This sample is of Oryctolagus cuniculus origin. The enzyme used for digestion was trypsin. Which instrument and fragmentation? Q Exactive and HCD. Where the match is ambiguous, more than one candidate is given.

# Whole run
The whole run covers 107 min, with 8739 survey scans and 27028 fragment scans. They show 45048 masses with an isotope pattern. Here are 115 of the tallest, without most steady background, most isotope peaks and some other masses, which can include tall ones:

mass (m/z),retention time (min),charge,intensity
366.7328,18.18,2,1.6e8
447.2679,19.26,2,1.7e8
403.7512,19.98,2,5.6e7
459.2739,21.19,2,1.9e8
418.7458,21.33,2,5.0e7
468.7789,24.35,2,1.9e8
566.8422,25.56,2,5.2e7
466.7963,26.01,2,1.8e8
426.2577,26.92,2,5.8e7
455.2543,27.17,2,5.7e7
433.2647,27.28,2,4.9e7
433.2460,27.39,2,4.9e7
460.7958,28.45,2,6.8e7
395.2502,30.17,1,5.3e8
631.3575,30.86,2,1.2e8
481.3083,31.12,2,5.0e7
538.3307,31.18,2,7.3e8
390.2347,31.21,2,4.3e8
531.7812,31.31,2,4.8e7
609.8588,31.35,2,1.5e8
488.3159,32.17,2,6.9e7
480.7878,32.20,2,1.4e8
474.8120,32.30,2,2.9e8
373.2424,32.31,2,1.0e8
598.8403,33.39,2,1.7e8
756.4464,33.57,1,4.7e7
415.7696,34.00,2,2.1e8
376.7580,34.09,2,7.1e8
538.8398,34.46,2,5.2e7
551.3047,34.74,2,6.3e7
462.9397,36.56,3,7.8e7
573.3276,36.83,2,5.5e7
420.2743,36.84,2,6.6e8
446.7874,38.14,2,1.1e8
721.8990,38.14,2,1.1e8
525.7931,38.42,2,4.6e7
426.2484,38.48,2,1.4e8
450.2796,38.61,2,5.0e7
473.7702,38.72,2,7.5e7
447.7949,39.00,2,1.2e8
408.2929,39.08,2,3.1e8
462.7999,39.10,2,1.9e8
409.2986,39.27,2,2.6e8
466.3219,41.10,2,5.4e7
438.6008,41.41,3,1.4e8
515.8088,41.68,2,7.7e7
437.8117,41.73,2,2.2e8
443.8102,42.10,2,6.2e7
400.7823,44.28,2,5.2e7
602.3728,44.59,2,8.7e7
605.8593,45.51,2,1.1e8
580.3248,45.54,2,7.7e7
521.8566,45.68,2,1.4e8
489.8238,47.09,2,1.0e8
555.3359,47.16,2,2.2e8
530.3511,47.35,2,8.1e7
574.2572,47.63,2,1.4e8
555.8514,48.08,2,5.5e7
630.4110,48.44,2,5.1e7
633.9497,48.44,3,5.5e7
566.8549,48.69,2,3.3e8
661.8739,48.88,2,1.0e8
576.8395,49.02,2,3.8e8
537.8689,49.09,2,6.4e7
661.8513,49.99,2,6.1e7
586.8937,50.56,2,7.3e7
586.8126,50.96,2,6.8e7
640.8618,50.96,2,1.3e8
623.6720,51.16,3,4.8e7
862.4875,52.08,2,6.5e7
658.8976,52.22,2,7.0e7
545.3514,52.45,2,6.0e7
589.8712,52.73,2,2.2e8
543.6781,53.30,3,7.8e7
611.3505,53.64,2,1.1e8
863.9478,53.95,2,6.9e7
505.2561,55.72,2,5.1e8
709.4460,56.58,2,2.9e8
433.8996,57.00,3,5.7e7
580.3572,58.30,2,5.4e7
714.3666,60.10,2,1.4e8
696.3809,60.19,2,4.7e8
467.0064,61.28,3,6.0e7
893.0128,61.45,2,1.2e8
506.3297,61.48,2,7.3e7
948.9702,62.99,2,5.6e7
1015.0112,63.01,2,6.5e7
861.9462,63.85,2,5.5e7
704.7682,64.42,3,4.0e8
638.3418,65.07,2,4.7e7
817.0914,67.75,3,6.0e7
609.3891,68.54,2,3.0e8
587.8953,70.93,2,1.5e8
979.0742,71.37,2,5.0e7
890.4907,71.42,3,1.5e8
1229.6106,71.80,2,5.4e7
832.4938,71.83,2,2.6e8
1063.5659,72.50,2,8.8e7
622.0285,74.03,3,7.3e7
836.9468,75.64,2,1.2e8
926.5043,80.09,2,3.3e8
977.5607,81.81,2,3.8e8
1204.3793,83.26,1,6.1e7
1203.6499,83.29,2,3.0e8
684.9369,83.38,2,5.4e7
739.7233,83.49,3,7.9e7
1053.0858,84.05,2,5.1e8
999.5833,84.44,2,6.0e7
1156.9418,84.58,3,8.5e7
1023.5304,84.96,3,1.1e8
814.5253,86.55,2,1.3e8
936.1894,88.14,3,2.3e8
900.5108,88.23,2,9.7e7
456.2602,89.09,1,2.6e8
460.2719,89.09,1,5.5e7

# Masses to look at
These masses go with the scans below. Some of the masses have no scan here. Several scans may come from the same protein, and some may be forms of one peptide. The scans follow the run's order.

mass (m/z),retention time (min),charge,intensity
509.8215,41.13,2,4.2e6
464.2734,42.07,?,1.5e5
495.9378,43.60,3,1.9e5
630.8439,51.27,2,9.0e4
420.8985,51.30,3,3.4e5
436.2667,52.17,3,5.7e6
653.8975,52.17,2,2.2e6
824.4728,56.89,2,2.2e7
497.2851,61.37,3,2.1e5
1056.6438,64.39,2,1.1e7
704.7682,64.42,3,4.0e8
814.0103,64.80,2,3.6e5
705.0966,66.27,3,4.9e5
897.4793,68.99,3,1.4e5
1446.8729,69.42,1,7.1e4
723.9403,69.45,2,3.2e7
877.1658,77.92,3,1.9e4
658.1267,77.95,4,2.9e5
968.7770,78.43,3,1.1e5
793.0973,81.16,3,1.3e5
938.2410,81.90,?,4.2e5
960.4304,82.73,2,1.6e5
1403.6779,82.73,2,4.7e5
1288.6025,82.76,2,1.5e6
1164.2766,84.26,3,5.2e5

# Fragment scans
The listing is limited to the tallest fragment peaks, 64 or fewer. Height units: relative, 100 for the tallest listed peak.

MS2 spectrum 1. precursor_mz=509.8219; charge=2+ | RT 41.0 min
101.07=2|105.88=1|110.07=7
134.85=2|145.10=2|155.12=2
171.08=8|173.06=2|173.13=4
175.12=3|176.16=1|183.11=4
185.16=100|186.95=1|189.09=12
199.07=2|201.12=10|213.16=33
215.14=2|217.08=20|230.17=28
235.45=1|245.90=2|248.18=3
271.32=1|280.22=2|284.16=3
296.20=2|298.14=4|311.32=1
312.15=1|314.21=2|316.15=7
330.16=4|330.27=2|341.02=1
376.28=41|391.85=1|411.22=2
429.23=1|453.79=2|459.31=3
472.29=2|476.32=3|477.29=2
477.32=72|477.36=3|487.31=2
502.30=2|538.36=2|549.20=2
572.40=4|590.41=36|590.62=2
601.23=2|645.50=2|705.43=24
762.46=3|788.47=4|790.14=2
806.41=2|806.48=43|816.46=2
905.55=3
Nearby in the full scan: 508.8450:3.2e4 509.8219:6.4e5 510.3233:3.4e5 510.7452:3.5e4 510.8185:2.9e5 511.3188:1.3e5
Putative peptide: IVTDLTK[+229.1629]
ID confidence: likely, 70%
Alternatives: LVTDLTK[+229.1629] [long shot, 25%]
Source protein: Albumin (ALB, P49065)
What each peak is for the leading candidate:
101.07=2 (?)|105.88=1 (?)|110.07=7 (?)
134.85=2 (?)|145.10=2 (?)|155.12=2 (?)
171.08=8 (?)|173.06=2 (?)|173.13=4 (internal-VT-CO)
175.12=3 (?)|176.16=1 (?)|183.11=4 (internal-VT-H2O)
185.16=100 (a2)|186.95=1 (?)|189.09=12 (internal-TD-CO)
199.07=2 (internal-TD-H2O)|201.12=10 (internal-VT)|213.16=33 (b2)
215.14=2 (internal-LT)|217.08=20 (internal-TD)|230.17=28 (intact tag)
235.45=1 (?)|245.90=2 (?)|248.18=3 (?)
271.32=1 (?)|280.22=2 (?)|284.16=3 (?)
296.20=2 (b3-H2O)|298.14=4 (internal-VTD-H2O)|311.32=1 (?)
312.15=1 (internal-TDL-H2O)|314.21=2 (b3)|316.15=7 (internal-VTD)
330.16=4 (internal-TDL)|330.27=2 (?)|341.02=1 (?)
376.28=41 (y1)|391.85=1 (?)|411.22=2 (b4-H2O)
429.23=1 (b4)|453.79=2 (?)|459.31=3 (y2-H2O)
472.29=2 (?)|476.32=3 (?)|477.29=2 (?)
477.32=72 (y2)|477.36=3 (?)|487.31=2 (?)
502.30=2 (?)|538.36=2 (?)|549.20=2 (?)
572.40=4 (y3-H2O)|590.41=36 (y3)|590.62=2 (?)
601.23=2 (?)|645.50=2 (?)|705.43=24 (y4)
762.46=3 (?)|788.47=4 (y5-H2O)|790.14=2 (?)
806.41=2 (?)|806.48=43 (y5)|816.46=2 (?)
905.55=3 (y6)

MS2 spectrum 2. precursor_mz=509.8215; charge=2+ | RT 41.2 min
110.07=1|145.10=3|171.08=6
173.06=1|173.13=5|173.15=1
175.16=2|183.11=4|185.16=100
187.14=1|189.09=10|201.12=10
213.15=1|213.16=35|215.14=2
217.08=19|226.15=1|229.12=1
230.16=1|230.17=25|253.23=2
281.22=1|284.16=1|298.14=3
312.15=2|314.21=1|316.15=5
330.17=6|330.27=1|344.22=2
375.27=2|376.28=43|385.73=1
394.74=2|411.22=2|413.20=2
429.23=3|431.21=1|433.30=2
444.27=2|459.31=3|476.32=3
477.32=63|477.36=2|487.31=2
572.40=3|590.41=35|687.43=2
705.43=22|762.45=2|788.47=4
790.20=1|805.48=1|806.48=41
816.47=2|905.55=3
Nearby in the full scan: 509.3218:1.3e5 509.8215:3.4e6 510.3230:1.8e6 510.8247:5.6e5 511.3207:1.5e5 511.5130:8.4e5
Putative peptide: IVTDLTK[+229.1629]
ID confidence: likely, 70%
Alternatives: LVTDLTK[+229.1629] [long shot, 25%]
Source protein: Albumin (ALB, P49065)
What each peak is for the leading candidate:
110.07=1 (?)|145.10=3 (?)|171.08=6 (?)
173.06=1 (?)|173.13=5 (internal-VT-CO)|173.15=1 (?)
175.16=2 (?)|183.11=4 (internal-VT-H2O)|185.16=100 (a2)
187.14=1 (internal-LT-CO)|189.09=10 (internal-TD-CO)|201.12=10 (internal-VT)
213.15=1 (?)|213.16=35 (b2)|215.14=2 (internal-LT)
217.08=19 (internal-TD)|226.15=1 (?)|229.12=1 (internal-DL)
230.16=1 (?)|230.17=25 (intact tag)|253.23=2 (?)
281.22=1 (?)|284.16=1 (?)|298.14=3 (internal-VTD-H2O)
312.15=2 (internal-TDL-H2O)|314.21=1 (b3)|316.15=5 (internal-VTD)
330.17=6 (internal-TDL)|330.27=1 (?)|344.22=2 (y4-H2O(2+))
375.27=2 (?)|376.28=43 (y1)|385.73=1 (?)
394.74=2 (y5-H2O(2+))|411.22=2 (b4-H2O)|413.20=2 (?)
429.23=3 (b4)|431.21=1 (internal-TDLT)|433.30=2 (?)
444.27=2 (y6-H2O(2+))|459.31=3 (y2-H2O)|476.32=3 (?)
477.32=63 (y2)|477.36=2 (?)|487.31=2 (?)
572.40=3 (y3-H2O)|590.41=35 (y3)|687.43=2 (y4-H2O)
705.43=22 (y4)|762.45=2 (?)|788.47=4 (y5-H2O)
790.20=1 (?)|805.48=1 (?)|806.48=41 (y5)
816.47=2 (?)|905.55=3 (y6)

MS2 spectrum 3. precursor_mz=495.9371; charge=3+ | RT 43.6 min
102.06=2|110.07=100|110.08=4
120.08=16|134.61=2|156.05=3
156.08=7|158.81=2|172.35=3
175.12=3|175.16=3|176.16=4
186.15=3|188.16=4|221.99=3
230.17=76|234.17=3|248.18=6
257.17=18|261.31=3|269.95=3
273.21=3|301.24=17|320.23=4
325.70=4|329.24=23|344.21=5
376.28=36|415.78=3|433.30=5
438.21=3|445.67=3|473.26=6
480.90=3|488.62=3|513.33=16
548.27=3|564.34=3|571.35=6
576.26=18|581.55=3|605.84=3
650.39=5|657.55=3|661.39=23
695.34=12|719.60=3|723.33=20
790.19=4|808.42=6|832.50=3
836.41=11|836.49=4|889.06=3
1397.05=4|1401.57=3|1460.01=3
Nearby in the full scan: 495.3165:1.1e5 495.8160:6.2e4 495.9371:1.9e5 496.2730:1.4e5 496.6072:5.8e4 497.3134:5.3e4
Putative peptide: [+229.1629]-NECFLHHK[+229.1629]
ID confidence: very likely, 90%
Source protein: Albumin (ALB, P49065)
What each peak is:
102.06=2 (immonium E)|110.07=100 (immonium H)|110.08=4 (?)
120.08=16 (immonium F)|134.61=2 (?)|156.05=3 (?)
156.08=7 (?)|158.81=2 (?)|172.35=3 (?)
175.12=3 (?)|175.16=3 (?)|176.16=4 (?)
186.15=3 (?)|188.16=4 (?)|221.99=3 (?)
230.17=76 (intact tag)|234.17=3 (?)|248.18=6 (?)
257.17=18 (y2(2+))|261.31=3 (?)|269.95=3 (?)
273.21=3 (?)|301.24=17 (?)|320.23=4 (?)
325.70=4 (y3(2+))|329.24=23 (?)|344.21=5 (b1)
376.28=36 (y1)|415.78=3 (?)|433.30=5 (?)
438.21=3 (?)|445.67=3 (?)|473.26=6 (b2)
480.90=3 (?)|488.62=3 (?)|513.33=16 (y2)
548.27=3 (a3)|564.34=3 (?)|571.35=6 (?)
576.26=18 (b3)|581.55=3 (?)|605.84=3 (?)
650.39=5 (y3)|657.55=3 (?)|661.39=23 (?)
695.34=12 (a4)|719.60=3 (?)|723.33=20 (b4)
790.19=4 (?)|808.42=6 (a5)|832.50=3 (?)
836.41=11 (b5)|836.49=4 (?)|889.06=3 (?)
1397.05=4 (?)|1401.57=3 (?)|1460.01=3 (?)

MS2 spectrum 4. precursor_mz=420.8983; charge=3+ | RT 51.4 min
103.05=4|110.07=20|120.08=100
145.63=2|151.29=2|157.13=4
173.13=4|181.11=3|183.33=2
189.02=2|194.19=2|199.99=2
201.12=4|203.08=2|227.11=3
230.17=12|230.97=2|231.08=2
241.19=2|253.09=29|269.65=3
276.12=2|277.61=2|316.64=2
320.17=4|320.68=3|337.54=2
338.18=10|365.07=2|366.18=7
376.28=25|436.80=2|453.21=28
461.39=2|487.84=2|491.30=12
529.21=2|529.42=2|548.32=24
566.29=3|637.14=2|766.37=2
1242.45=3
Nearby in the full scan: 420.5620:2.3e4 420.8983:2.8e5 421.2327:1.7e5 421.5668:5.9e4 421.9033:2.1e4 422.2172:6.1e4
Putative peptide: SLHDIFGDK[+229.1629]
ID confidence: near certain, 99%
Source protein: Albumin (ALB, P49065)
What each peak is:
103.05=4 (?)|110.07=20 (immonium H)|120.08=100 (immonium F)
145.63=2 (?)|151.29=2 (?)|157.13=4 (?)
173.13=4 (a2)|181.11=3 (?)|183.33=2 (?)
189.02=2 (?)|194.19=2 (?)|199.99=2 (?)
201.12=4 (b2)|203.08=2 (?)|227.11=3 (b4(2+))
230.17=12 (intact tag)|230.97=2 (?)|231.08=2 (?)
241.19=2 (?)|253.09=29 (internal-HD)|269.65=3 (?)
276.12=2 (?)|277.61=2 (?)|316.64=2 (?)
320.17=4 (b3-H2O)|320.68=3 (?)|337.54=2 (?)
338.18=10 (b3)|365.07=2 (?)|366.18=7 (internal-LHD)
376.28=25 (y1)|436.80=2 (?)|453.21=28 (b4)
461.39=2 (?)|487.84=2 (?)|491.30=12 (y2)
529.21=2 (?)|529.42=2 (?)|548.32=24 (y3)
566.29=3 (b5)|637.14=2 (?)|766.37=2 (?)
1242.45=3 (?)

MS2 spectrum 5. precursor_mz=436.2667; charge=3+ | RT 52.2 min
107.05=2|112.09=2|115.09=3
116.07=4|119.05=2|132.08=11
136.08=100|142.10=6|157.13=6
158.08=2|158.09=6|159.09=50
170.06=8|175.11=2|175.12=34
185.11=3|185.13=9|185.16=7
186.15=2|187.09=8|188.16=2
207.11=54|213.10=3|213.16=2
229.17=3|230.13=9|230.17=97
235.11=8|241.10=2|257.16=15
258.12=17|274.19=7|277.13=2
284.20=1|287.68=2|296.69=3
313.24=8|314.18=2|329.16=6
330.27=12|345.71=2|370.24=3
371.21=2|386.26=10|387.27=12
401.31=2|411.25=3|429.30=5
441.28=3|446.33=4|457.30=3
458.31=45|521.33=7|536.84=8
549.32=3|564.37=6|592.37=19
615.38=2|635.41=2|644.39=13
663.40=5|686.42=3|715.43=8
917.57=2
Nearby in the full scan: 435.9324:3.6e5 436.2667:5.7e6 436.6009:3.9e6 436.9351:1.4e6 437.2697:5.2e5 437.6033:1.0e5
Putative peptide: AYK[+229.1629]AWALVR
ID confidence: near certain, 99%
Source protein: Albumin (ALB, P49065)
What each peak is:
107.05=2 (?)|112.09=2 (immonium R-NH3)|115.09=3 (?)
116.07=4 (?)|119.05=2 (?)|132.08=11 (?)
136.08=100 (immonium Y)|142.10=6 (?)|157.13=6 (internal-AL-CO)
158.08=2 (?)|158.09=6 (y1-NH3)|159.09=50 (immonium W)
170.06=8 (?)|175.11=2 (?)|175.12=34 (y1)
185.11=3 (?)|185.13=9 (internal-AL)|185.16=7 (internal-LV-CO)
186.15=2 (?)|187.09=8 (?)|188.16=2 (?)
207.11=54 (a2)|213.10=3 (?)|213.16=2 (internal-LV)
229.17=3 (?)|230.13=9 (internal-AW-CO)|230.17=97 (intact tag)
235.11=8 (b2)|241.10=2 (?)|257.16=15 (y2-NH3)
258.12=17 (internal-AW)|274.19=7 (y2)|277.13=2 (?)
284.20=1 (internal-ALV)|287.68=2 (b3-H2O(2+))|296.69=3 (b3(2+))
313.24=8 (?)|314.18=2 (y5-NH3(2+))|329.16=6 (internal-AWA)
330.27=12 (?)|345.71=2 (?)|370.24=3 (y3-NH3)
371.21=2 (internal-WAL)|386.26=10 (?)|387.27=12 (y3)
401.31=2 (internal-K[+229.1629]A-CO)|411.25=3 (?)|429.30=5 (internal-K[+229.1629]A)
441.28=3 (y4-NH3)|446.33=4 (?)|457.30=3 (?)
458.31=45 (y4)|521.33=7 (internal-YK[+229.1629])|536.84=8 (y7(2+))
549.32=3 (?)|564.37=6 (a3)|592.37=19 (b3)
615.38=2 (internal-K[+229.1629]AW)|635.41=2 (a4)|644.39=13 (y5)
663.40=5 (b4)|686.42=3 (internal-K[+229.1629]AWA)|715.43=8 (y6)
917.57=2 (?)

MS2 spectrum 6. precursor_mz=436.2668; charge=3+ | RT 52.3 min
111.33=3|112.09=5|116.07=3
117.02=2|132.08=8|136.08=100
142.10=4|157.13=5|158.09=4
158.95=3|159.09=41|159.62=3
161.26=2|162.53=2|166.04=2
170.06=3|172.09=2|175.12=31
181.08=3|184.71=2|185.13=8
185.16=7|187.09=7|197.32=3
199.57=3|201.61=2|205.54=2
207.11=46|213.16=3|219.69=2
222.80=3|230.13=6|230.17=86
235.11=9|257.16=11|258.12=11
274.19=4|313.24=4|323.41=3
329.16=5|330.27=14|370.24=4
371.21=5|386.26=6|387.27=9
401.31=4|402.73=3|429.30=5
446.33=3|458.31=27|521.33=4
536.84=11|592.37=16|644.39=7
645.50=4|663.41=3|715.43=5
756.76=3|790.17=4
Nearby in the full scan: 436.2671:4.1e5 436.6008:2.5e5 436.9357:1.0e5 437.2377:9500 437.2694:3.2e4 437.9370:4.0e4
The same precursor as scan 5 and at about the same time. Shared peaks include that scan's b4, y1, y2, y3, y4, y5, y6 and y7(2+).
Putative peptide: AYK[+229.1629]AWALVR
ID confidence: near certain, 99%
Source protein: Albumin (ALB, P49065)
What each peak is:
111.33=3 (?)|112.09=5 (immonium R-NH3)|116.07=3 (?)
117.02=2 (?)|132.08=8 (?)|136.08=100 (immonium Y)
142.10=4 (?)|157.13=5 (internal-AL-CO)|158.09=4 (y1-NH3)
158.95=3 (?)|159.09=41 (immonium W)|159.62=3 (?)
161.26=2 (?)|162.53=2 (?)|166.04=2 (?)
170.06=3 (?)|172.09=2 (?)|175.12=31 (y1)
181.08=3 (?)|184.71=2 (?)|185.13=8 (internal-AL)
185.16=7 (internal-LV-CO)|187.09=7 (?)|197.32=3 (?)
199.57=3 (?)|201.61=2 (?)|205.54=2 (?)
207.11=46 (a2)|213.16=3 (internal-LV)|219.69=2 (?)
222.80=3 (?)|230.13=6 (internal-AW-CO)|230.17=86 (intact tag)
235.11=9 (b2)|257.16=11 (y2-NH3)|258.12=11 (internal-AW)
274.19=4 (y2)|313.24=4 (?)|323.41=3 (?)
329.16=5 (internal-AWA)|330.27=14 (?)|370.24=4 (y3-NH3)
371.21=5 (internal-WAL)|386.26=6 (?)|387.27=9 (y3)
401.31=4 (internal-K[+229.1629]A-CO)|402.73=3 (?)|429.30=5 (internal-K[+229.1629]A)
446.33=3 (?)|458.31=27 (y4)|521.33=4 (internal-YK[+229.1629])
536.84=11 (y7(2+))|592.37=16 (b3)|644.39=7 (y5)
645.50=4 (?)|663.41=3 (b4)|715.43=5 (y6)
756.76=3 (?)|790.17=4 (?)

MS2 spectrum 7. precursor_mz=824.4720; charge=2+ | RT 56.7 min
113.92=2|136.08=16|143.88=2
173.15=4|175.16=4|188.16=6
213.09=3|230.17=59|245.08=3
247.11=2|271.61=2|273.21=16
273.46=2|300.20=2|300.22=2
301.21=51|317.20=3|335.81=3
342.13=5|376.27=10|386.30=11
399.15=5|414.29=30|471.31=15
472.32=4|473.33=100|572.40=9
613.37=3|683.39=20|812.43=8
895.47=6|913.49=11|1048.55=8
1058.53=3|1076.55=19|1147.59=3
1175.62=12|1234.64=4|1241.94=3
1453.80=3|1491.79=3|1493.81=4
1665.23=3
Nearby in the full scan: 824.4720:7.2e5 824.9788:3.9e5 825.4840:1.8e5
Putative peptide: [+229.1629]-ALGPDETYVPK[+229.1629]
ID confidence: near certain, 99%
Source protein: Albumin (ALB, P49065)
What each peak is:
113.92=2 (?)|136.08=16 (immonium Y)|143.88=2 (?)
173.15=4 (?)|175.16=4 (?)|188.16=6 (?)
213.09=3 (internal-PD)|230.17=59 (intact tag)|245.08=3 (internal-DE)
247.11=2 (?)|271.61=2 (?)|273.21=16 (a1)
273.46=2 (?)|300.20=2 (?)|300.22=2 (?)
301.21=51 (b1)|317.20=3 (?)|335.81=3 (?)
342.13=5 (internal-PDE)|376.27=10 (y1)|386.30=11 (a2)
399.15=5 (internal-GPDE)|414.29=30 (b2)|471.31=15 (b3)
472.32=4 (?)|473.33=100 (y2)|572.40=9 (y3)
613.37=3 (?)|683.39=20 (b5)|812.43=8 (b6)
895.47=6 (b7-H2O)|913.49=11 (b7)|1048.55=8 (a8)
1058.53=3 (b8-H2O)|1076.55=19 (b8)|1147.59=3 (?)
1175.62=12 (b9)|1234.64=4 (y9)|1241.94=3 (?)
1453.80=3 (?)|1491.79=3 (?)|1493.81=4 (?)
1665.23=3 (?)

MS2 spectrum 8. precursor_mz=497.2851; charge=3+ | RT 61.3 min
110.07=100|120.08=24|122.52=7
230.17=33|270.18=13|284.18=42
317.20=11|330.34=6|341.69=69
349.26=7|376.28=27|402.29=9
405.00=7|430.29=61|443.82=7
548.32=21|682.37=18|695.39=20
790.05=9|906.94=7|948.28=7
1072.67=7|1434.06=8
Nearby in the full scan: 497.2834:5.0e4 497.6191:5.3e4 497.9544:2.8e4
Compared with scan 4, the neutral mass is about 229.16 Da heavier. The peaks in common include that scan's y1 and y3. Shifted by that mass, divided by the ion's charge: that scan's b2 to 430.29, b4 to 682.37, b4(2+) to 341.69.
Putative peptide: [+229.1629]-SLHDIFGDK[+229.1629]
ID confidence: near certain, 99%
Source protein: Albumin (ALB, P49065)
What each peak is:
110.07=100 (immonium H)|120.08=24 (immonium F)|122.52=7 (?)
230.17=33 (intact tag)|270.18=13 (?)|284.18=42 (b3(2+))
317.20=11 (b1)|330.34=6 (?)|341.69=69 (b4(2+))
349.26=7 (?)|376.28=27 (y1)|402.29=9 (a2)
405.00=7 (?)|430.29=61 (b2)|443.82=7 (?)
548.32=21 (y3)|682.37=18 (b4)|695.39=20 (y4)
790.05=9 (?)|906.94=7 (?)|948.28=7 (?)
1072.67=7 (?)|1434.06=8 (?)

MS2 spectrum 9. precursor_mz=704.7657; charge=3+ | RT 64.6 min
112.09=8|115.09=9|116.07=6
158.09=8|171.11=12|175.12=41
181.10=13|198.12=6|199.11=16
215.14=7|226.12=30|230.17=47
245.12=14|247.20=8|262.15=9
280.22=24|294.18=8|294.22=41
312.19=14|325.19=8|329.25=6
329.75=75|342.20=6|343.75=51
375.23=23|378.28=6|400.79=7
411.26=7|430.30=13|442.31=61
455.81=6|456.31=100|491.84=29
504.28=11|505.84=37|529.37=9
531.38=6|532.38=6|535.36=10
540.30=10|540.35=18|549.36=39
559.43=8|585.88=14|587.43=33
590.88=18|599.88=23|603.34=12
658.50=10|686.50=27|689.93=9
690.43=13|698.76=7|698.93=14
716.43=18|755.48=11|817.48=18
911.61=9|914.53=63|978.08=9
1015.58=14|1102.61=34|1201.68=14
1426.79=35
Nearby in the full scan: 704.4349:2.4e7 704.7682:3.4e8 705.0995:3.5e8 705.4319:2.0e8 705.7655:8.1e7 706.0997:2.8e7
Putative peptide: [+229.1629]-K[+229.1629]VPQVSTPTLVEISR
ID confidence: near certain, 99%
Source protein: Albumin (ALB, P49065)
What each peak is:
112.09=8 (immonium R-NH3)|115.09=9 (?)|116.07=6 (?)
158.09=8 (y1-NH3)|171.11=12 (internal-TP-CO)|175.12=41 (y1)
181.10=13 (internal-TP-H2O)|198.12=6 (internal-PQ-CO)|199.11=16 (internal-TP)
215.14=7 (internal-TL)|226.12=30 (internal-PQ)|230.17=47 (intact tag)
245.12=14 (y2-NH3)|247.20=8 (?)|262.15=9 (y2)
280.22=24 (?)|294.18=8 (internal-PTL-H2O)|294.22=41 (b1(2+))
312.19=14 (internal-PTL)|325.19=8 (internal-VPQ)|329.25=6 (?)
329.75=75 (?)|342.20=6 (internal-LVE)|343.75=51 (b2(2+))
375.23=23 (y3)|378.28=6 (?)|400.79=7 (?)
411.26=7 (internal-PTLV)|430.30=13 (?)|442.31=61 (?)
455.81=6 (?)|456.31=100 (b4(2+))|491.84=29 (?)
504.28=11 (y4)|505.84=37 (b5(2+))|529.37=9 (?)
531.38=6 (?)|532.38=6 (?)|535.36=10 (?)
540.30=10 (internal-PTLVE)|540.35=18 (b6-H2O(2+))|549.36=39 (b6(2+))
559.43=8 (a1)|585.88=14 (?)|587.43=33 (b1)
590.88=18 (b7-H2O(2+))|599.88=23 (b7(2+))|603.34=12 (y5)
658.50=10 (a2)|686.50=27 (b2)|689.93=9 (b9-H2O(2+))
690.43=13 (b9-H2O(2+) isotope)|698.76=7 (precursor-H2O(3+))|698.93=14 (b9(2+))
716.43=18 (y6)|755.48=11 (b10(2+))|817.48=18 (y7)
911.61=9 (b4)|914.53=63 (y8)|978.08=9 (?)
1015.58=14 (y9)|1102.61=34 (y10)|1201.68=14 (y11)
1426.79=35 (y13)

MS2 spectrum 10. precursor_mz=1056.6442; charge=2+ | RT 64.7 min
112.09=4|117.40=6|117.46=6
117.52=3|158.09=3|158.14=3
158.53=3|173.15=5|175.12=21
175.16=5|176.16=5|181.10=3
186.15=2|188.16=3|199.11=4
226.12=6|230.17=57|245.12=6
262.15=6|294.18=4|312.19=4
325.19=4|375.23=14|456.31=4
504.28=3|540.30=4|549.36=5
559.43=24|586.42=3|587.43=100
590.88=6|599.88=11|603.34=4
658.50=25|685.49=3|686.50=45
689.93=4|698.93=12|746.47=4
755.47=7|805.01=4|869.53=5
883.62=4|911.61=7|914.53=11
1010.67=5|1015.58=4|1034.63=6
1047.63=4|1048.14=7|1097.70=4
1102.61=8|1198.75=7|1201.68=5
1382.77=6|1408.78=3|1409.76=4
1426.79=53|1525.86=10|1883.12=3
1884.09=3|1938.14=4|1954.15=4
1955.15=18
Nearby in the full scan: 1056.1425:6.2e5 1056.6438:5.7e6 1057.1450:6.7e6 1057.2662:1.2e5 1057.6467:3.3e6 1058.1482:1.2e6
The same neutral mass as scan 9, in a different charge state and at about the same time. Recurring here: that scan's y3, y4, y5, y8, y9, y10, y11 and y13.
Putative peptide: [+229.1629]-K[+229.1629]VPQVSTPTLVEISR
ID confidence: near certain, 99%
Source protein: Albumin (ALB, P49065)
What each peak is:
112.09=4 (immonium R-NH3)|117.40=6 (?)|117.46=6 (?)
117.52=3 (?)|158.09=3 (y1-NH3)|158.14=3 (?)
158.53=3 (?)|173.15=5 (?)|175.12=21 (y1)
175.16=5 (?)|176.16=5 (?)|181.10=3 (internal-TP-H2O)
186.15=2 (?)|188.16=3 (?)|199.11=4 (internal-TP)
226.12=6 (internal-PQ)|230.17=57 (intact tag)|245.12=6 (y2-NH3)
262.15=6 (y2)|294.18=4 (internal-PTL-H2O)|312.19=4 (internal-PTL)
325.19=4 (internal-VPQ)|375.23=14 (y3)|456.31=4 (?)
504.28=3 (y4)|540.30=4 (internal-PTLVE)|549.36=5 (?)
559.43=24 (a1)|586.42=3 (?)|587.43=100 (b1)
590.88=6 (b7-H2O(2+))|599.88=11 (b7(2+))|603.34=4 (y5)
658.50=25 (a2)|685.49=3 (?)|686.50=45 (b2)
689.93=4 (b9-H2O(2+))|698.93=12 (b9(2+))|746.47=4 (b10-H2O(2+))
755.47=7 (b10(2+))|805.01=4 (b11(2+))|869.53=5 (b12(2+))
883.62=4 (a4)|911.61=7 (b4)|914.53=11 (y8)
1010.67=5 (b5)|1015.58=4 (y9)|1034.63=6 (?)
1047.63=4 (precursor-H2O(2+))|1048.14=7 (precursor-NH3(2+))|1097.70=4 (b6)
1102.61=8 (y10)|1198.75=7 (b7)|1201.68=5 (y11)
1382.77=6 (?)|1408.78=3 (y13-H2O)|1409.76=4 (y13-NH3)
1426.79=53 (y13)|1525.86=10 (y14)|1883.12=3 (?)
1884.09=3 (?)|1938.14=4 (?)|1954.15=4 (?)
1955.15=18 (?)

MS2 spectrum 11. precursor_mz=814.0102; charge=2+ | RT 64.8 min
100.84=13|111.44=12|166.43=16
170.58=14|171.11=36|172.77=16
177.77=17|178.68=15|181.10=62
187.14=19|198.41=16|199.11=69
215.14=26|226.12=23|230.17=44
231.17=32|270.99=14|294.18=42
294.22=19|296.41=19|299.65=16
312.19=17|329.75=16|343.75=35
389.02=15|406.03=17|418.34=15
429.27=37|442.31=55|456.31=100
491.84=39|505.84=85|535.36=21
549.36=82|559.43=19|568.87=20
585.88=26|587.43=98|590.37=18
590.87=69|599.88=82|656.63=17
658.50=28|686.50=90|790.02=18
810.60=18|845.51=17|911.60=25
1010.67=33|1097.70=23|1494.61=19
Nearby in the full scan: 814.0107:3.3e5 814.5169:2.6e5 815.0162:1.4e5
Against scan 10, this peptide measures about 485.27 Da lighter. Shared peaks include scan 10's b1, b2, b4, b5, b6 and b7(2+). Shifted by that mass: scan 10's y8 to 429.27 (y4 here).
Putative peptide: [+229.1629]-K[+229.1629]VPQVSTPTLV
ID confidence: very likely, 90%
Source protein: Albumin (ALB, P49065)
What each peak is:
100.84=13 (?)|111.44=12 (?)|166.43=16 (?)
170.58=14 (?)|171.11=36 (internal-TP-CO)|172.77=16 (?)
177.77=17 (?)|178.68=15 (?)|181.10=62 (internal-TP-H2O)
187.14=19 (internal-TL-CO)|198.41=16 (?)|199.11=69 (internal-TP)
215.14=26 (internal-TL)|226.12=23 (internal-PQ)|230.17=44 (intact tag)
231.17=32 (y2)|270.99=14 (?)|294.18=42 (internal-PTL-H2O)
294.22=19 (?)|296.41=19 (?)|299.65=16 (?)
312.19=17 (internal-PTL)|329.75=16 (?)|343.75=35 (?)
389.02=15 (?)|406.03=17 (?)|418.34=15 (?)
429.27=37 (y4)|442.31=55 (?)|456.31=100 (?)
491.84=39 (?)|505.84=85 (b5(2+))|535.36=21 (?)
549.36=82 (b6(2+))|559.43=19 (a1)|568.87=20 (?)
585.88=26 (?)|587.43=98 (b1)|590.37=18 (?)
590.87=69 (b7-H2O(2+))|599.88=82 (b7(2+))|656.63=17 (?)
658.50=28 (a2)|686.50=90 (b2)|790.02=18 (?)
810.60=18 (?)|845.51=17 (?)|911.60=25 (b4)
1010.67=33 (b5)|1097.70=23 (b6)|1494.61=19 (?)

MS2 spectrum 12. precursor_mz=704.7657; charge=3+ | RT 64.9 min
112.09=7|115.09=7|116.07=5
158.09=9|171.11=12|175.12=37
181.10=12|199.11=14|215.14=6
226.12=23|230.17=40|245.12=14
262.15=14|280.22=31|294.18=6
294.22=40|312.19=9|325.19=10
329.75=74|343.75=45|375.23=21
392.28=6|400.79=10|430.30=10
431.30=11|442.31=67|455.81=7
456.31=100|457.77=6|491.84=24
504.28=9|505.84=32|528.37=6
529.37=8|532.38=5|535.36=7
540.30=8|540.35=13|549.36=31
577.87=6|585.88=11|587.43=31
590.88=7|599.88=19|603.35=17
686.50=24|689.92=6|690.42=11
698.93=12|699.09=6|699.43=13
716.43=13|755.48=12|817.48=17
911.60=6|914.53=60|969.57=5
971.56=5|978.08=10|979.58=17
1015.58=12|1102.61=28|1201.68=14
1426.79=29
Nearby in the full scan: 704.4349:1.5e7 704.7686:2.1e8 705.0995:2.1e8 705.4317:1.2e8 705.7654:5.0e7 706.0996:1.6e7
The same precursor as scan 9 and at about the same time. Recurring here: scan 9's y5, y6, y7, y8, y9, y10, y11 and y13.
Putative peptide: [+229.1629]-K[+229.1629]VPQVSTPTLVEISR
ID confidence: near certain, 99%
Source protein: Albumin (ALB, P49065)
What each peak is:
112.09=7 (immonium R-NH3)|115.09=7 (?)|116.07=5 (?)
158.09=9 (y1-NH3)|171.11=12 (internal-TP-CO)|175.12=37 (y1)
181.10=12 (internal-TP-H2O)|199.11=14 (internal-TP)|215.14=6 (internal-TL)
226.12=23 (internal-PQ)|230.17=40 (intact tag)|245.12=14 (y2-NH3)
262.15=14 (y2)|280.22=31 (?)|294.18=6 (internal-PTL-H2O)
294.22=40 (b1(2+))|312.19=9 (internal-PTL)|325.19=10 (internal-VPQ)
329.75=74 (?)|343.75=45 (b2(2+))|375.23=21 (y3)
392.28=6 (b3(2+))|400.79=10 (?)|430.30=10 (?)
431.30=11 (?)|442.31=67 (?)|455.81=7 (?)
456.31=100 (b4(2+))|457.77=6 (y8(2+))|491.84=24 (?)
504.28=9 (y4)|505.84=32 (b5(2+))|528.37=6 (?)
529.37=8 (?)|532.38=5 (?)|535.36=7 (?)
540.30=8 (internal-PTLVE)|540.35=13 (b6-H2O(2+))|549.36=31 (b6(2+))
577.87=6 (?)|585.88=11 (?)|587.43=31 (b1)
590.88=7 (b7-H2O(2+))|599.88=19 (b7(2+))|603.35=17 (y5)
686.50=24 (b2)|689.92=6 (b9-H2O(2+))|690.42=11 (b9-NH3(2+))
698.93=12 (b9(2+))|699.09=6 (precursor-NH3(3+))|699.43=13 (precursor-NH3(3+) isotope)
716.43=13 (y6)|755.48=12 (b10(2+))|817.48=17 (y7)
911.60=6 (b4)|914.53=60 (y8)|969.57=5 (?)
971.56=5 (?)|978.08=10 (?)|979.58=17 (?)
1015.58=12 (y9)|1102.61=28 (y10)|1201.68=14 (y11)
1426.79=29 (y13)

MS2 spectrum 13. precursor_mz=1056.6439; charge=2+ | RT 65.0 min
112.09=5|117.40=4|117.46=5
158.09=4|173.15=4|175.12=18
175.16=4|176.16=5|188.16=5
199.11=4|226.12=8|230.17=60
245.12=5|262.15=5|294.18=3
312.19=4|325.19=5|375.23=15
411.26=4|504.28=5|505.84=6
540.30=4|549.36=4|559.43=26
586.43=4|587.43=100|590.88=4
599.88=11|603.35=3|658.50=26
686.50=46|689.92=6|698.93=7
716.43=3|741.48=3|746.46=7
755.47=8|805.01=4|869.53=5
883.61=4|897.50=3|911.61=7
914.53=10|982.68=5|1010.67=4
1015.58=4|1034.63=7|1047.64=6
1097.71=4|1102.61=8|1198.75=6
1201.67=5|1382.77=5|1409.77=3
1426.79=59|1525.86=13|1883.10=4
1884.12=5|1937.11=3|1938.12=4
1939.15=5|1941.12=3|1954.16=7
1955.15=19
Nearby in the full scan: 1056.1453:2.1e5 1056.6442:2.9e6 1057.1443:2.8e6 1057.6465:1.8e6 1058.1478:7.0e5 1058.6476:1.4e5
The same precursor as scan 10 and at about the same time. The peaks in common include that scan's y4, y5, y8, y9, y10, y11, y13 and y14.
Putative peptide: [+229.1629]-K[+229.1629]VPQVSTPTLVEISR
ID confidence: near certain, 99%
Source protein: Albumin (ALB, P49065)
What each peak is:
112.09=5 (immonium R-NH3)|117.40=4 (?)|117.46=5 (?)
158.09=4 (y1-NH3)|173.15=4 (?)|175.12=18 (y1)
175.16=4 (?)|176.16=5 (?)|188.16=5 (?)
199.11=4 (internal-TP)|226.12=8 (internal-PQ)|230.17=60 (intact tag)
245.12=5 (y2-NH3)|262.15=5 (y2)|294.18=3 (internal-PTL-H2O)
312.19=4 (internal-PTL)|325.19=5 (internal-VPQ)|375.23=15 (y3)
411.26=4 (internal-PTLV)|504.28=5 (y4)|505.84=6 (?)
540.30=4 (internal-PTLVE)|549.36=4 (?)|559.43=26 (a1)
586.43=4 (?)|587.43=100 (b1)|590.88=4 (b7-H2O(2+))
599.88=11 (b7(2+))|603.35=3 (y5)|658.50=26 (a2)
686.50=46 (b2)|689.92=6 (b9-H2O(2+))|698.93=7 (b9(2+))
716.43=3 (y6)|741.48=3 (?)|746.46=7 (b10-H2O(2+))
755.47=8 (b10(2+))|805.01=4 (b11(2+))|869.53=5 (b12(2+))
883.61=4 (a4)|897.50=3 (y8-NH3)|911.61=7 (b4)
914.53=10 (y8)|982.68=5 (a5)|1010.67=4 (b5)
1015.58=4 (y9)|1034.63=7 (?)|1047.64=6 (precursor-H2O(2+))
1097.71=4 (b6)|1102.61=8 (y10)|1198.75=6 (b7)
1201.67=5 (y11)|1382.77=5 (?)|1409.77=3 (y13-NH3)
1426.79=59 (y13)|1525.86=13 (y14)|1883.10=4 (?)
1884.12=5 (?)|1937.11=3 (?)|1938.12=4 (?)
1939.15=5 (?)|1941.12=3 (?)|1954.16=7 (?)
1955.15=19 (?)

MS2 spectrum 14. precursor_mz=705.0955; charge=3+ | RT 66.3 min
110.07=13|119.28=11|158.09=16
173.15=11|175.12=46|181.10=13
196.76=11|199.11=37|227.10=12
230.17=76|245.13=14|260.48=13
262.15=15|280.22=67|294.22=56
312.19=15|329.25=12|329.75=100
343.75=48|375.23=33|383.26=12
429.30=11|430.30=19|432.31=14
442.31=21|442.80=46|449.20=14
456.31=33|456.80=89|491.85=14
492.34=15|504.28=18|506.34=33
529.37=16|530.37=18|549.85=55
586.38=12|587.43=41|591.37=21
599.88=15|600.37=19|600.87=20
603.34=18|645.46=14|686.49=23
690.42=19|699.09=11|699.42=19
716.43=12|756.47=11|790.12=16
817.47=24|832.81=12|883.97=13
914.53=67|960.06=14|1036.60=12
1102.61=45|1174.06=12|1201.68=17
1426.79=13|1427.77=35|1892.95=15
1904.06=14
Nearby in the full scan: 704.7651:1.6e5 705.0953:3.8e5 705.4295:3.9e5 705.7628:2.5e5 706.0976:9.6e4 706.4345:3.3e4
Against scan 9, this peptide measures about 0.99 Da heavier. Recurring here: scan 9's y3, y4, y5, y6, y7, y8, y10 and y11. Shifted by that mass, divided by the ion's charge: that scan's b4(2+) to 456.80, b5(2+) to 506.34, b6(2+) to 549.85, b7(2+) to 600.37, b9(2+) to 699.42.
Putative peptide: [+229.1629]-K[+229.1629]VPQ[+0.9840]VSTPTLVEISR
ID confidence: near certain, 98%
Source protein: Albumin (ALB, P49065)
What each peak is:
110.07=13 (?)|119.28=11 (?)|158.09=16 (y1-NH3)
173.15=11 (?)|175.12=46 (y1)|181.10=13 (internal-TP-H2O)
196.76=11 (?)|199.11=37 (internal-TP)|227.10=12 (internal-PQ[+0.9840])
230.17=76 (intact tag)|245.13=14 (y2-NH3)|260.48=13 (?)
262.15=15 (y2)|280.22=67 (?)|294.22=56 (b1(2+))
312.19=15 (internal-PTL)|329.25=12 (?)|329.75=100 (?)
343.75=48 (b2(2+))|375.23=33 (y3)|383.26=12 (?)
429.30=11 (?)|430.30=19 (?)|432.31=14 (?)
442.31=21 (?)|442.80=46 (?)|449.20=14 (?)
456.31=33 (?)|456.80=89 (b4(2+))|491.85=14 (?)
492.34=15 (?)|504.28=18 (y4)|506.34=33 (b5(2+))
529.37=16 (?)|530.37=18 (?)|549.85=55 (b6(2+))
586.38=12 (?)|587.43=41 (b1)|591.37=21 (b7-H2O(2+))
599.88=15 (?)|600.37=19 (b7(2+))|600.87=20 (b7(2+) isotope)
603.34=18 (y5)|645.46=14 (?)|686.49=23 (b2)
690.42=19 (b9-H2O(2+))|699.09=11 (precursor-H2O(3+))|699.42=19 (b9(2+))
716.43=12 (y6)|756.47=11 (?)|790.12=16 (?)
817.47=24 (y7)|832.81=12 (?)|883.97=13 (?)
914.53=67 (y8)|960.06=14 (?)|1036.60=12 (?)
1102.61=45 (y10)|1174.06=12 (?)|1201.68=17 (y11)
1426.79=13 (?)|1427.77=35 (y13)|1892.95=15 (?)
1904.06=14 (?)

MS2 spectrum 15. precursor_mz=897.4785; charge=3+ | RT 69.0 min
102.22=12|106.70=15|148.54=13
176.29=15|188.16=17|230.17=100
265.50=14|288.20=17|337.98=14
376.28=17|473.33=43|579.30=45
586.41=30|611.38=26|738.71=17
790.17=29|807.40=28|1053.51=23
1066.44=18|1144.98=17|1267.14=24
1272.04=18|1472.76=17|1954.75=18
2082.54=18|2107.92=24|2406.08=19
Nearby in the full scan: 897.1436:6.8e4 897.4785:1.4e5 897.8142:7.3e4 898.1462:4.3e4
Putative peptide: [+229.1629]-FSDLDSASVDSDK[+229.1629]YDLPK[+229.1629] isolated at M+1
ID confidence: very likely, 90%
Source protein: Emerin (EMD, B7NZQ0)
What each peak is:
102.22=12 (?)|106.70=15 (?)|148.54=13 (?)
176.29=15 (?)|188.16=17 (?)|230.17=100 (intact tag)
265.50=14 (?)|288.20=17 (?)|337.98=14 (?)
376.28=17 (y1)|473.33=43 (y2)|579.30=45 (b3)
586.41=30 (y3)|611.38=26 (y6(2+))|738.71=17 (?)
790.17=29 (?)|807.40=28 (b5)|1053.51=23 (?)
1066.44=18 (?)|1144.98=17 (?)|1267.14=24 (?)
1272.04=18 (?)|1472.76=17 (?)|1954.75=18 (?)
2082.54=18 (?)|2107.92=24 (?)|2406.08=19 (?)

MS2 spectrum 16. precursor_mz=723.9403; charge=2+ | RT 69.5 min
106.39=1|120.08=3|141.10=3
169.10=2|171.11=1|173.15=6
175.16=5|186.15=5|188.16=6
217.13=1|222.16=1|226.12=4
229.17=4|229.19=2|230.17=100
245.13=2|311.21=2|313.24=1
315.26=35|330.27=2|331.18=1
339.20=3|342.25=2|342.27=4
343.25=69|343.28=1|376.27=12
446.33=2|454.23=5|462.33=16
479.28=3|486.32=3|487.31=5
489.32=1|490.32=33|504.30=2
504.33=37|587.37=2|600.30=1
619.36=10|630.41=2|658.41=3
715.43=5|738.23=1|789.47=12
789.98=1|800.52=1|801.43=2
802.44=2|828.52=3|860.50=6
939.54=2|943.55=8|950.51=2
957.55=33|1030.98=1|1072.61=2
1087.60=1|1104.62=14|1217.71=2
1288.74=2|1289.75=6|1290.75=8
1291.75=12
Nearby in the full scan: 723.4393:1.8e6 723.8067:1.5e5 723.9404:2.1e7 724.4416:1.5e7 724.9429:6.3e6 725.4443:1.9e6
Putative peptide: [+229.1629]-LFPAGLDQK[+229.1629]
ID confidence: near certain, 99%
Source protein: Calreticulin (CALR, P15253)
What each peak is:
106.39=1 (?)|120.08=3 (immonium F)|141.10=3 (internal-PA-CO)
169.10=2 (internal-PA)|171.11=1 (internal-GL)|173.15=6 (?)
175.16=5 (?)|186.15=5 (?)|188.16=6 (?)
217.13=1 (internal-FP-CO)|222.16=1 (?)|226.12=4 (internal-PAG)
229.17=4 (?)|229.19=2 (?)|230.17=100 (intact tag)
245.13=2 (internal-FP)|311.21=2 (?)|313.24=1 (?)
315.26=35 (a1)|330.27=2 (?)|331.18=1 (?)
339.20=3 (internal-PAGL)|342.25=2 (?)|342.27=4 (?)
343.25=69 (b1)|343.28=1 (?)|376.27=12 (y1)
446.33=2 (?)|454.23=5 (internal-PAGLD)|462.33=16 (a2)
479.28=3 (y7(2+))|486.32=3 (y2-H2O)|487.31=5 (y2-NH3)
489.32=1 (?)|490.32=33 (b2)|504.30=2 (?)
504.33=37 (y2)|587.37=2 (b3)|600.30=1 (?)
619.36=10 (y3)|630.41=2 (a4)|658.41=3 (b4)
715.43=5 (b5)|738.23=1 (?)|789.47=12 (y5)
789.98=1 (?)|800.52=1 (?)|801.43=2 (?)
802.44=2 (?)|828.52=3 (b6)|860.50=6 (y6)
939.54=2 (y7-H2O)|943.55=8 (b7)|950.51=2 (?)
957.55=33 (y7)|1030.98=1 (?)|1072.61=2 (?)
1087.60=1 (y8-NH3)|1104.62=14 (y8)|1217.71=2 (?)
1288.74=2 (?)|1289.75=6 (?)|1290.75=8 (?)
1291.75=12 (?)

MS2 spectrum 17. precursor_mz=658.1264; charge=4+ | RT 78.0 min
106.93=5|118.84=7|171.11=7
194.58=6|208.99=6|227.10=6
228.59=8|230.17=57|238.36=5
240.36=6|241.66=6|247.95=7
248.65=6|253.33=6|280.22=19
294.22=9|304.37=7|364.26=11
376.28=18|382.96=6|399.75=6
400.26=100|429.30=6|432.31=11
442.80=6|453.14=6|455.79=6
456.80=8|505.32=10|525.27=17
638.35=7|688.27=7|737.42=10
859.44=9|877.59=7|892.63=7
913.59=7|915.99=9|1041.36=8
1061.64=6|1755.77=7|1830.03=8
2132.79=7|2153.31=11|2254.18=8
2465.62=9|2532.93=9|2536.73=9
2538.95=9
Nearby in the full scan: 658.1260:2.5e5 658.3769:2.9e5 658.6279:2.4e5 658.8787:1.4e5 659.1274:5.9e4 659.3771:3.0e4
Putative peptide: [+229.1629]-K[+229.1629]PDLPPFARPEADVLC[+45.9877]K[+229.1629]
ID confidence: near certain, 99%
Source protein: Albumin (ALB, P49065)
What each peak is:
106.93=5 (?)|118.84=7 (?)|171.11=7 (?)
194.58=6 (?)|208.99=6 (?)|227.10=6 (?)
228.59=8 (?)|230.17=57 (intact tag)|238.36=5 (?)
240.36=6 (?)|241.66=6 (?)|247.95=7 (?)
248.65=6 (?)|253.33=6 (?)|280.22=19 (?)
294.22=9 (b1(2+))|304.37=7 (?)|364.26=11 (?)
376.28=18 (y1)|382.96=6 (?)|399.75=6 (?)
400.26=100 (b3(2+))|429.30=6 (?)|432.31=11 (?)
442.80=6 (?)|453.14=6 (?)|455.79=6 (?)
456.80=8 (b4(2+))|505.32=10 (b5(2+))|525.27=17 (y2)
638.35=7 (y3)|688.27=7 (?)|737.42=10 (y4)
859.44=9 (y13(2+))|877.59=7 (?)|892.63=7 (?)
913.59=7 (?)|915.99=9 (y14(2+))|1041.36=8 (?)
1061.64=6 (?)|1755.77=7 (?)|1830.03=8 (?)
2132.79=7 (?)|2153.31=11 (?)|2254.18=8 (?)
2465.62=9 (?)|2532.93=9 (?)|2536.73=9 (?)
2538.95=9 (?)

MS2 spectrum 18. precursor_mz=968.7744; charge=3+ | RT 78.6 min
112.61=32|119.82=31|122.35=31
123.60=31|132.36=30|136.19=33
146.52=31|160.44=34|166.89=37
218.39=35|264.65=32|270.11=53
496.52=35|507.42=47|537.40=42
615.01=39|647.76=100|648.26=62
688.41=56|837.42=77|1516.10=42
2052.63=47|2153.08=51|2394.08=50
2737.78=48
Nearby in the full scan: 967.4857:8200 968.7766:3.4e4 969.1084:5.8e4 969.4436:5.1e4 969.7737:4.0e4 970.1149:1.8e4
Putative peptide: [+229.1629]-DM[+15.9949]HGDSEYNIMFGPDIC[+45.9877]GPGTK[+229.1629]
ID confidence: toss-up, 60%
Source protein: Calreticulin (CALR, P15253), if the peptide is right
What each peak is:
112.61=32 (?)|119.82=31 (?)|122.35=31 (?)
123.60=31 (?)|132.36=30 (?)|136.19=33 (?)
146.52=31 (?)|160.44=34 (?)|166.89=37 (?)
218.39=35 (?)|264.65=32 (?)|270.11=53 (internal-GPD)
496.52=35 (?)|507.42=47 (?)|537.40=42 (?)
615.01=39 (?)|647.76=100 (b9(2+))|648.26=62 (?)
688.41=56 (y5)|837.42=77 (y6)|1516.10=42 (?)
2052.63=47 (?)|2153.08=51 (?)|2394.08=50 (?)
2737.78=48 (?)

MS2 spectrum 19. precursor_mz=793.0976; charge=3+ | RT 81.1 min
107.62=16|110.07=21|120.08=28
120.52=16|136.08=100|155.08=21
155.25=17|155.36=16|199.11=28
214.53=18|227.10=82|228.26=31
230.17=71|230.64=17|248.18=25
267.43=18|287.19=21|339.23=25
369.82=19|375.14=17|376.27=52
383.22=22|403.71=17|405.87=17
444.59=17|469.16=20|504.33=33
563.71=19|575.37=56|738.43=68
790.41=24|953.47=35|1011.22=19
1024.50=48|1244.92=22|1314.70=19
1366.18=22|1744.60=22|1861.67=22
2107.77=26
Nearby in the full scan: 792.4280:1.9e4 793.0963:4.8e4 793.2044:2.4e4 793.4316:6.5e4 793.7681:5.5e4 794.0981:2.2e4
Putative peptide: [+229.1629]-H[+15.9949]PYFYAPELLYYAQK[+229.1629]
ID confidence: likely, 70%
Source protein: Albumin (ALB, P49065), if the peptide is right
What each peak is:
107.62=16 (?)|110.07=21 (immonium H)|120.08=28 (immonium F)
120.52=16 (?)|136.08=100 (immonium Y)|155.08=21 (?)
155.25=17 (?)|155.36=16 (?)|199.11=28 (internal-PE-CO)
214.53=18 (?)|227.10=82 (internal-PE)|228.26=31 (?)
230.17=71 (intact tag)|230.64=17 (?)|248.18=25 (?)
267.43=18 (?)|287.19=21 (?)|339.23=25 (?)
369.82=19 (?)|375.14=17 (?)|376.27=52 (y1)
383.22=22 (b1)|403.71=17 (?)|405.87=17 (?)
444.59=17 (?)|469.16=20 (?)|504.33=33 (y2)
563.71=19 (?)|575.37=56 (y3)|738.43=68 (y4)
790.41=24 (b4)|953.47=35 (b5)|1011.22=19 (?)
1024.50=48 (b6)|1244.92=22 (?)|1314.70=19 (?)
1366.18=22 (?)|1744.60=22 (?)|1861.67=22 (?)
2107.77=26 (?)

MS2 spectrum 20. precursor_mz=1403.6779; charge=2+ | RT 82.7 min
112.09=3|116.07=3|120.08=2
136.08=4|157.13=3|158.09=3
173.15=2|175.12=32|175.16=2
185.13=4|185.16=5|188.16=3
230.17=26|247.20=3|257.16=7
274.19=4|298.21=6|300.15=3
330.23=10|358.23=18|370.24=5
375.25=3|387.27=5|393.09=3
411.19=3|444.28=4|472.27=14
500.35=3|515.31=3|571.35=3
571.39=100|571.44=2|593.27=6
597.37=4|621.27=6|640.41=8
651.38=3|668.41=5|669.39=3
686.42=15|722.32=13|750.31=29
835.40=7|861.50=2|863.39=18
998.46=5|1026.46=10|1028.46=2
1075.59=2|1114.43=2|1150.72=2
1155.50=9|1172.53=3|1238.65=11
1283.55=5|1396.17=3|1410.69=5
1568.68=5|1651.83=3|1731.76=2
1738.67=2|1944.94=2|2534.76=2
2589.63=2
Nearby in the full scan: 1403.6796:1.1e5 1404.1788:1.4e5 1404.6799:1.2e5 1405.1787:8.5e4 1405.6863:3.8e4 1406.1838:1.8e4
Putative peptide: [+229.1629]-QNC[+45.9877]ELYEQLGDYNFQN[+0.9840]ALLVR
ID confidence: near certain, 98%
Source protein: Albumin (ALB, P49065)
What each peak is:
112.09=3 (immonium R-NH3)|116.07=3 (?)|120.08=2 (immonium F)
136.08=4 (immonium Y)|157.13=3 (internal-AL-CO)|158.09=3 (y1-NH3)
173.15=2 (?)|175.12=32 (y1)|175.16=2 (?)
185.13=4 (internal-AL)|185.16=5 (?)|188.16=3 (?)
230.17=26 (intact tag)|247.20=3 (?)|257.16=7 (y2-NH3)
274.19=4 (y2)|298.21=6 (internal-ALL)|300.15=3 (internal-N[+0.9840]AL)
330.23=10 (a1)|358.23=18 (b1)|370.24=5 (y3-NH3)
375.25=3 (?)|387.27=5 (y3)|393.09=3 (internal-NC[+45.9877]E)
411.19=3 (?)|444.28=4 (a2)|472.27=14 (b2)
500.35=3 (y4)|515.31=3 (?)|571.35=3 (?)
571.39=100 (y5)|571.44=2 (?)|593.27=6 (a3)
597.37=4 (?)|621.27=6 (b3)|640.41=8 (?)
651.38=3 (?)|668.41=5 (?)|669.39=3 (y6-NH3)
686.42=15 (y6)|722.32=13 (a4)|750.31=29 (b4)
835.40=7 (a5)|861.50=2 (?)|863.39=18 (b5)
998.46=5 (a6)|1026.46=10 (b6)|1028.46=2 (?)
1075.59=2 (y9)|1114.43=2 (?)|1150.72=2 (?)
1155.50=9 (b7)|1172.53=3 (?)|1238.65=11 (y10)
1283.55=5 (b8)|1396.17=3 (?)|1410.69=5 (y12)
1568.68=5 (b11)|1651.83=3 (y14)|1731.76=2 (b12)
1738.67=2 (?)|1944.94=2 (?)|2534.76=2 (?)
2589.63=2 (?)

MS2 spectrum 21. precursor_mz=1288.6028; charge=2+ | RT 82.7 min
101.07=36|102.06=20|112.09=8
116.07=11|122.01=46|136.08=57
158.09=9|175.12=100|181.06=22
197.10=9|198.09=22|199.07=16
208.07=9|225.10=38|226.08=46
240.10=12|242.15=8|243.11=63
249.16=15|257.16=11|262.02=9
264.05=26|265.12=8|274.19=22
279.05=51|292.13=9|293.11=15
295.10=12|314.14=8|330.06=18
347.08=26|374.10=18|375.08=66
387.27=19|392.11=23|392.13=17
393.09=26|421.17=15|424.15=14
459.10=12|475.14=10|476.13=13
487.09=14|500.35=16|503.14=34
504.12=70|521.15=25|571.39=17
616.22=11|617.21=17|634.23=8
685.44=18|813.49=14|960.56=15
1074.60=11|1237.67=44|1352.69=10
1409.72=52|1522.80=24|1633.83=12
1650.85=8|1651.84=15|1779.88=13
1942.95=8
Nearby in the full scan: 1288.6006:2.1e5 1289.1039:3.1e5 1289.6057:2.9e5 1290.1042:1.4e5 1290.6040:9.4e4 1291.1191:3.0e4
Compared with scan 20, the neutral mass is about 230.15 Da lighter. The peaks in common include scan 20's y1, y2, y3, y4 and y5.
Putative peptide: QNC[+45.9877]ELYEQLGDYNFQNALLVR
ID confidence: near certain, 99%
Source protein: Albumin (ALB, P49065)
What each peak is:
101.07=36 (a1)|102.06=20 (immonium E)|112.09=8 (immonium R-NH3)
116.07=11 (?)|122.01=46 (?)|136.08=57 (immonium Y)
158.09=9 (y1-NH3)|175.12=100 (y1)|181.06=22 (?)
197.10=9 (?)|198.09=22 (?)|199.07=16 (?)
208.07=9 (?)|225.10=38 (b2-H2O)|226.08=46 (b2-NH3)
240.10=12 (?)|242.15=8 (internal-QL)|243.11=63 (b2)
249.16=15 (?)|257.16=11 (y2-NH3)|262.02=9 (?)
264.05=26 (internal-NC[+45.9877])|265.12=8 (internal-YE-CO)|274.19=22 (y2)
279.05=51 (internal-C[+45.9877]E)|292.13=9 (?)|293.11=15 (internal-YE)
295.10=12 (?)|314.14=8 (internal-QNA)|330.06=18 (?)
347.08=26 (?)|374.10=18 (b3-H2O)|375.08=66 (b3-NH3)
387.27=19 (y3)|392.11=23 (b3)|392.13=17 (internal-C[+45.9877]EL)
393.09=26 (internal-NC[+45.9877]E)|421.17=15 (internal-YEQ)|424.15=14 (?)
459.10=12 (?)|475.14=10 (?)|476.13=13 (?)
487.09=14 (?)|500.35=16 (y4)|503.14=34 (b4-H2O)
504.12=70 (b4-NH3)|521.15=25 (b4)|571.39=17 (y5)
616.22=11 (b5-H2O)|617.21=17 (b5-NH3)|634.23=8 (b5)
685.44=18 (y6)|813.49=14 (y7)|960.56=15 (y8)
1074.60=11 (y9)|1237.67=44 (y10)|1352.69=10 (y11)
1409.72=52 (y12)|1522.80=24 (y13)|1633.83=12 (y14-NH3)
1650.85=8 (y14)|1651.84=15 (y14 isotope)|1779.88=13 (y15)
1942.95=8 (y16)

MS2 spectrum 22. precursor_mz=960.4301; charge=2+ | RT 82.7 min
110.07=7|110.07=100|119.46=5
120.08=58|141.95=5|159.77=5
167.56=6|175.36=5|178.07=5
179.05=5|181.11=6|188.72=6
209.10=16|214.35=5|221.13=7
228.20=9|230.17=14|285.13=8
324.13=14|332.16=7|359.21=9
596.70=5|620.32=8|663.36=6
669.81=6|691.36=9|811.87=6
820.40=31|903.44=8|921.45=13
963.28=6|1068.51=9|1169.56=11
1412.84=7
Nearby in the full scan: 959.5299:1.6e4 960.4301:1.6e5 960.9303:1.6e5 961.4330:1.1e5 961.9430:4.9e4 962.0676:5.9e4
Putative peptide: [+229.1629]-EFNAETFTFHADIC[+45.9877]
ID confidence: near certain, 99%
Source protein: Albumin (ALB, P49065)
What each peak is:
110.07=7 (?)|110.07=100 (immonium H)|119.46=5 (?)
120.08=58 (immonium F)|141.95=5 (?)|159.77=5 (?)
167.56=6 (?)|175.36=5 (?)|178.07=5 (?)
179.05=5 (?)|181.11=6 (internal-HA-CO)|188.72=6 (?)
209.10=16 (internal-HA)|214.35=5 (?)|221.13=7 (?)
228.20=9 (?)|230.17=14 (intact tag)|285.13=8 (internal-FH)
324.13=14 (internal-HAD)|332.16=7 (?)|359.21=9 (b1)
596.70=5 (?)|620.32=8 (b3)|663.36=6 (a4)
669.81=6 (?)|691.36=9 (b4)|811.87=6 (b12-NH3(2+))
820.40=31 (b5)|903.44=8 (b6-H2O)|921.45=13 (b6)
963.28=6 (?)|1068.51=9 (b7)|1169.56=11 (b8)
1412.84=7 (?)

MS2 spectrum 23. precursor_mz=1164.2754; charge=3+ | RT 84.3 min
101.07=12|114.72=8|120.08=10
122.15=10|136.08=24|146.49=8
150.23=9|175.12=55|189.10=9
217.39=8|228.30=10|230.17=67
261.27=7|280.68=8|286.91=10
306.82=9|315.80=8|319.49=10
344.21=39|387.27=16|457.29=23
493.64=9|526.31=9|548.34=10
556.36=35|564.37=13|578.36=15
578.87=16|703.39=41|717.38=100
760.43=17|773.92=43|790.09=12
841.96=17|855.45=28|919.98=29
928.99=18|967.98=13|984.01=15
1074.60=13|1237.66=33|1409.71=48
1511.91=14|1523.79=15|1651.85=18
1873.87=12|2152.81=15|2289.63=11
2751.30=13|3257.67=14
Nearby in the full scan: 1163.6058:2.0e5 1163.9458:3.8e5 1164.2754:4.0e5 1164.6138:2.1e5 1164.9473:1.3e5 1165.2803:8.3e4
Putative peptide: [+229.1629]-NLVK[+229.1629]QNC[+45.9877]ELYEQLGDYNFQNALLVR isolated at M+2
ID confidence: very likely, 95%
Source protein: Albumin (ALB, P49065)
What each peak is:
101.07=12 (immonium Q)|114.72=8 (?)|120.08=10 (immonium F)
122.15=10 (?)|136.08=24 (immonium Y)|146.49=8 (?)
150.23=9 (?)|175.12=55 (y1)|189.10=9 (?)
217.39=8 (?)|228.30=10 (?)|230.17=67 (intact tag)
261.27=7 (?)|280.68=8 (?)|286.91=10 (?)
306.82=9 (?)|315.80=8 (?)|319.49=10 (?)
344.21=39 (b1)|387.27=16 (y3)|457.29=23 (b2)
493.64=9 (?)|526.31=9 (?)|548.34=10 (?)
556.36=35 (b3)|564.37=13 (?)|578.36=15 (b6(2+))
578.87=16 (b6(2+) isotope)|703.39=41 (?)|717.38=100 (b8(2+))
760.43=17 (?)|773.92=43 (b9(2+))|790.09=12 (?)
841.96=17 (?)|855.45=28 (b10(2+))|919.98=29 (b11(2+))
928.99=18 (?)|967.98=13 (?)|984.01=15 (b12(2+))
1074.60=13 (y9)|1237.66=33 (y10)|1409.71=48 (y12)
1511.91=14 (?)|1523.79=15 (?)|1651.85=18 (?)
1873.87=12 (?)|2152.81=15 (?)|2289.63=11 (?)
2751.30=13 (?)|3257.67=14 (?)

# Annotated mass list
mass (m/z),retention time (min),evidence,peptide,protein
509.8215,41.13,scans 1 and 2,IVTDLTK[+229.1629] (I or L uncertain),ALB
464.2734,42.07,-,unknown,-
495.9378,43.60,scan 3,[+229.1629]-NECFLHHK[+229.1629],ALB
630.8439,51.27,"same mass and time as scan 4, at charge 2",SLHDIFGDK[+229.1629],ALB
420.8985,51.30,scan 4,SLHDIFGDK[+229.1629],ALB
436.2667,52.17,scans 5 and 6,AYK[+229.1629]AWALVR,ALB
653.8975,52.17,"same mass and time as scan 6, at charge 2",AYK[+229.1629]AWALVR,ALB
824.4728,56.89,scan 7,[+229.1629]-ALGPDETYVPK[+229.1629],ALB
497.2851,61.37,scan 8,[+229.1629]-SLHDIFGDK[+229.1629],ALB
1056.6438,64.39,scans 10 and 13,[+229.1629]-K[+229.1629]VPQVSTPTLVEISR,ALB
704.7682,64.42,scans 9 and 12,[+229.1629]-K[+229.1629]VPQVSTPTLVEISR,ALB
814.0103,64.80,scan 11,[+229.1629]-K[+229.1629]VPQVSTPTLV,ALB
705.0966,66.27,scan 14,[+229.1629]-K[+229.1629]VPQ[+0.9840]VSTPTLVEISR,ALB
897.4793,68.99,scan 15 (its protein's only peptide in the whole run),[+229.1629]-FSDLDSASVDSDK[+229.1629]YDLPK[+229.1629] isolated at M+1,EMD (rests on one peptide)
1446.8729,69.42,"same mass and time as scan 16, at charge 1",[+229.1629]-LFPAGLDQK[+229.1629],CALR
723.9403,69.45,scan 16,[+229.1629]-LFPAGLDQK[+229.1629],CALR
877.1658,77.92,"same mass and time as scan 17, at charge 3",[+229.1629]-K[+229.1629]PDLPPFARPEADVLC[+45.9877]K[+229.1629],ALB
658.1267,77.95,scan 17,[+229.1629]-K[+229.1629]PDLPPFARPEADVLC[+45.9877]K[+229.1629],ALB
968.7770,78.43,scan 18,[+229.1629]-DM[+15.9949]HGDSEYNIMFGPDIC[+45.9877]GPGTK[+229.1629] (uncertain),"CALR, if the peptide is right"
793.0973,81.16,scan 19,[+229.1629]-H[+15.9949]PYFYAPELLYYAQK[+229.1629] (uncertain),"ALB, if the peptide is right"
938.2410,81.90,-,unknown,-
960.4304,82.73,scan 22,[+229.1629]-EFNAETFTFHADIC[+45.9877],ALB
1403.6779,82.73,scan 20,[+229.1629]-QNC[+45.9877]ELYEQLGDYNFQN[+0.9840]ALLVR,ALB
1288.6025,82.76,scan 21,QNC[+45.9877]ELYEQLGDYNFQNALLVR,ALB
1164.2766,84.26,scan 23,[+229.1629]-NLVK[+229.1629]QNC[+45.9877]ELYEQLGDYNFQNALLVR isolated at M+2,ALB

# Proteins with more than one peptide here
- Scans 1, 2, 3, 4, 5, 6, 7, 8, 9, 10, 11, 12, 13, 14, 17, 20, 21, 22 and 23: 11 peptides of Albumin (ALB, P49065). These scans cover residues 89-97, 123-130, 133-149, 234-242, 258-264, 410-434, 438-452 and 514-538 of its 608 residues. Scan 19 may belong here too.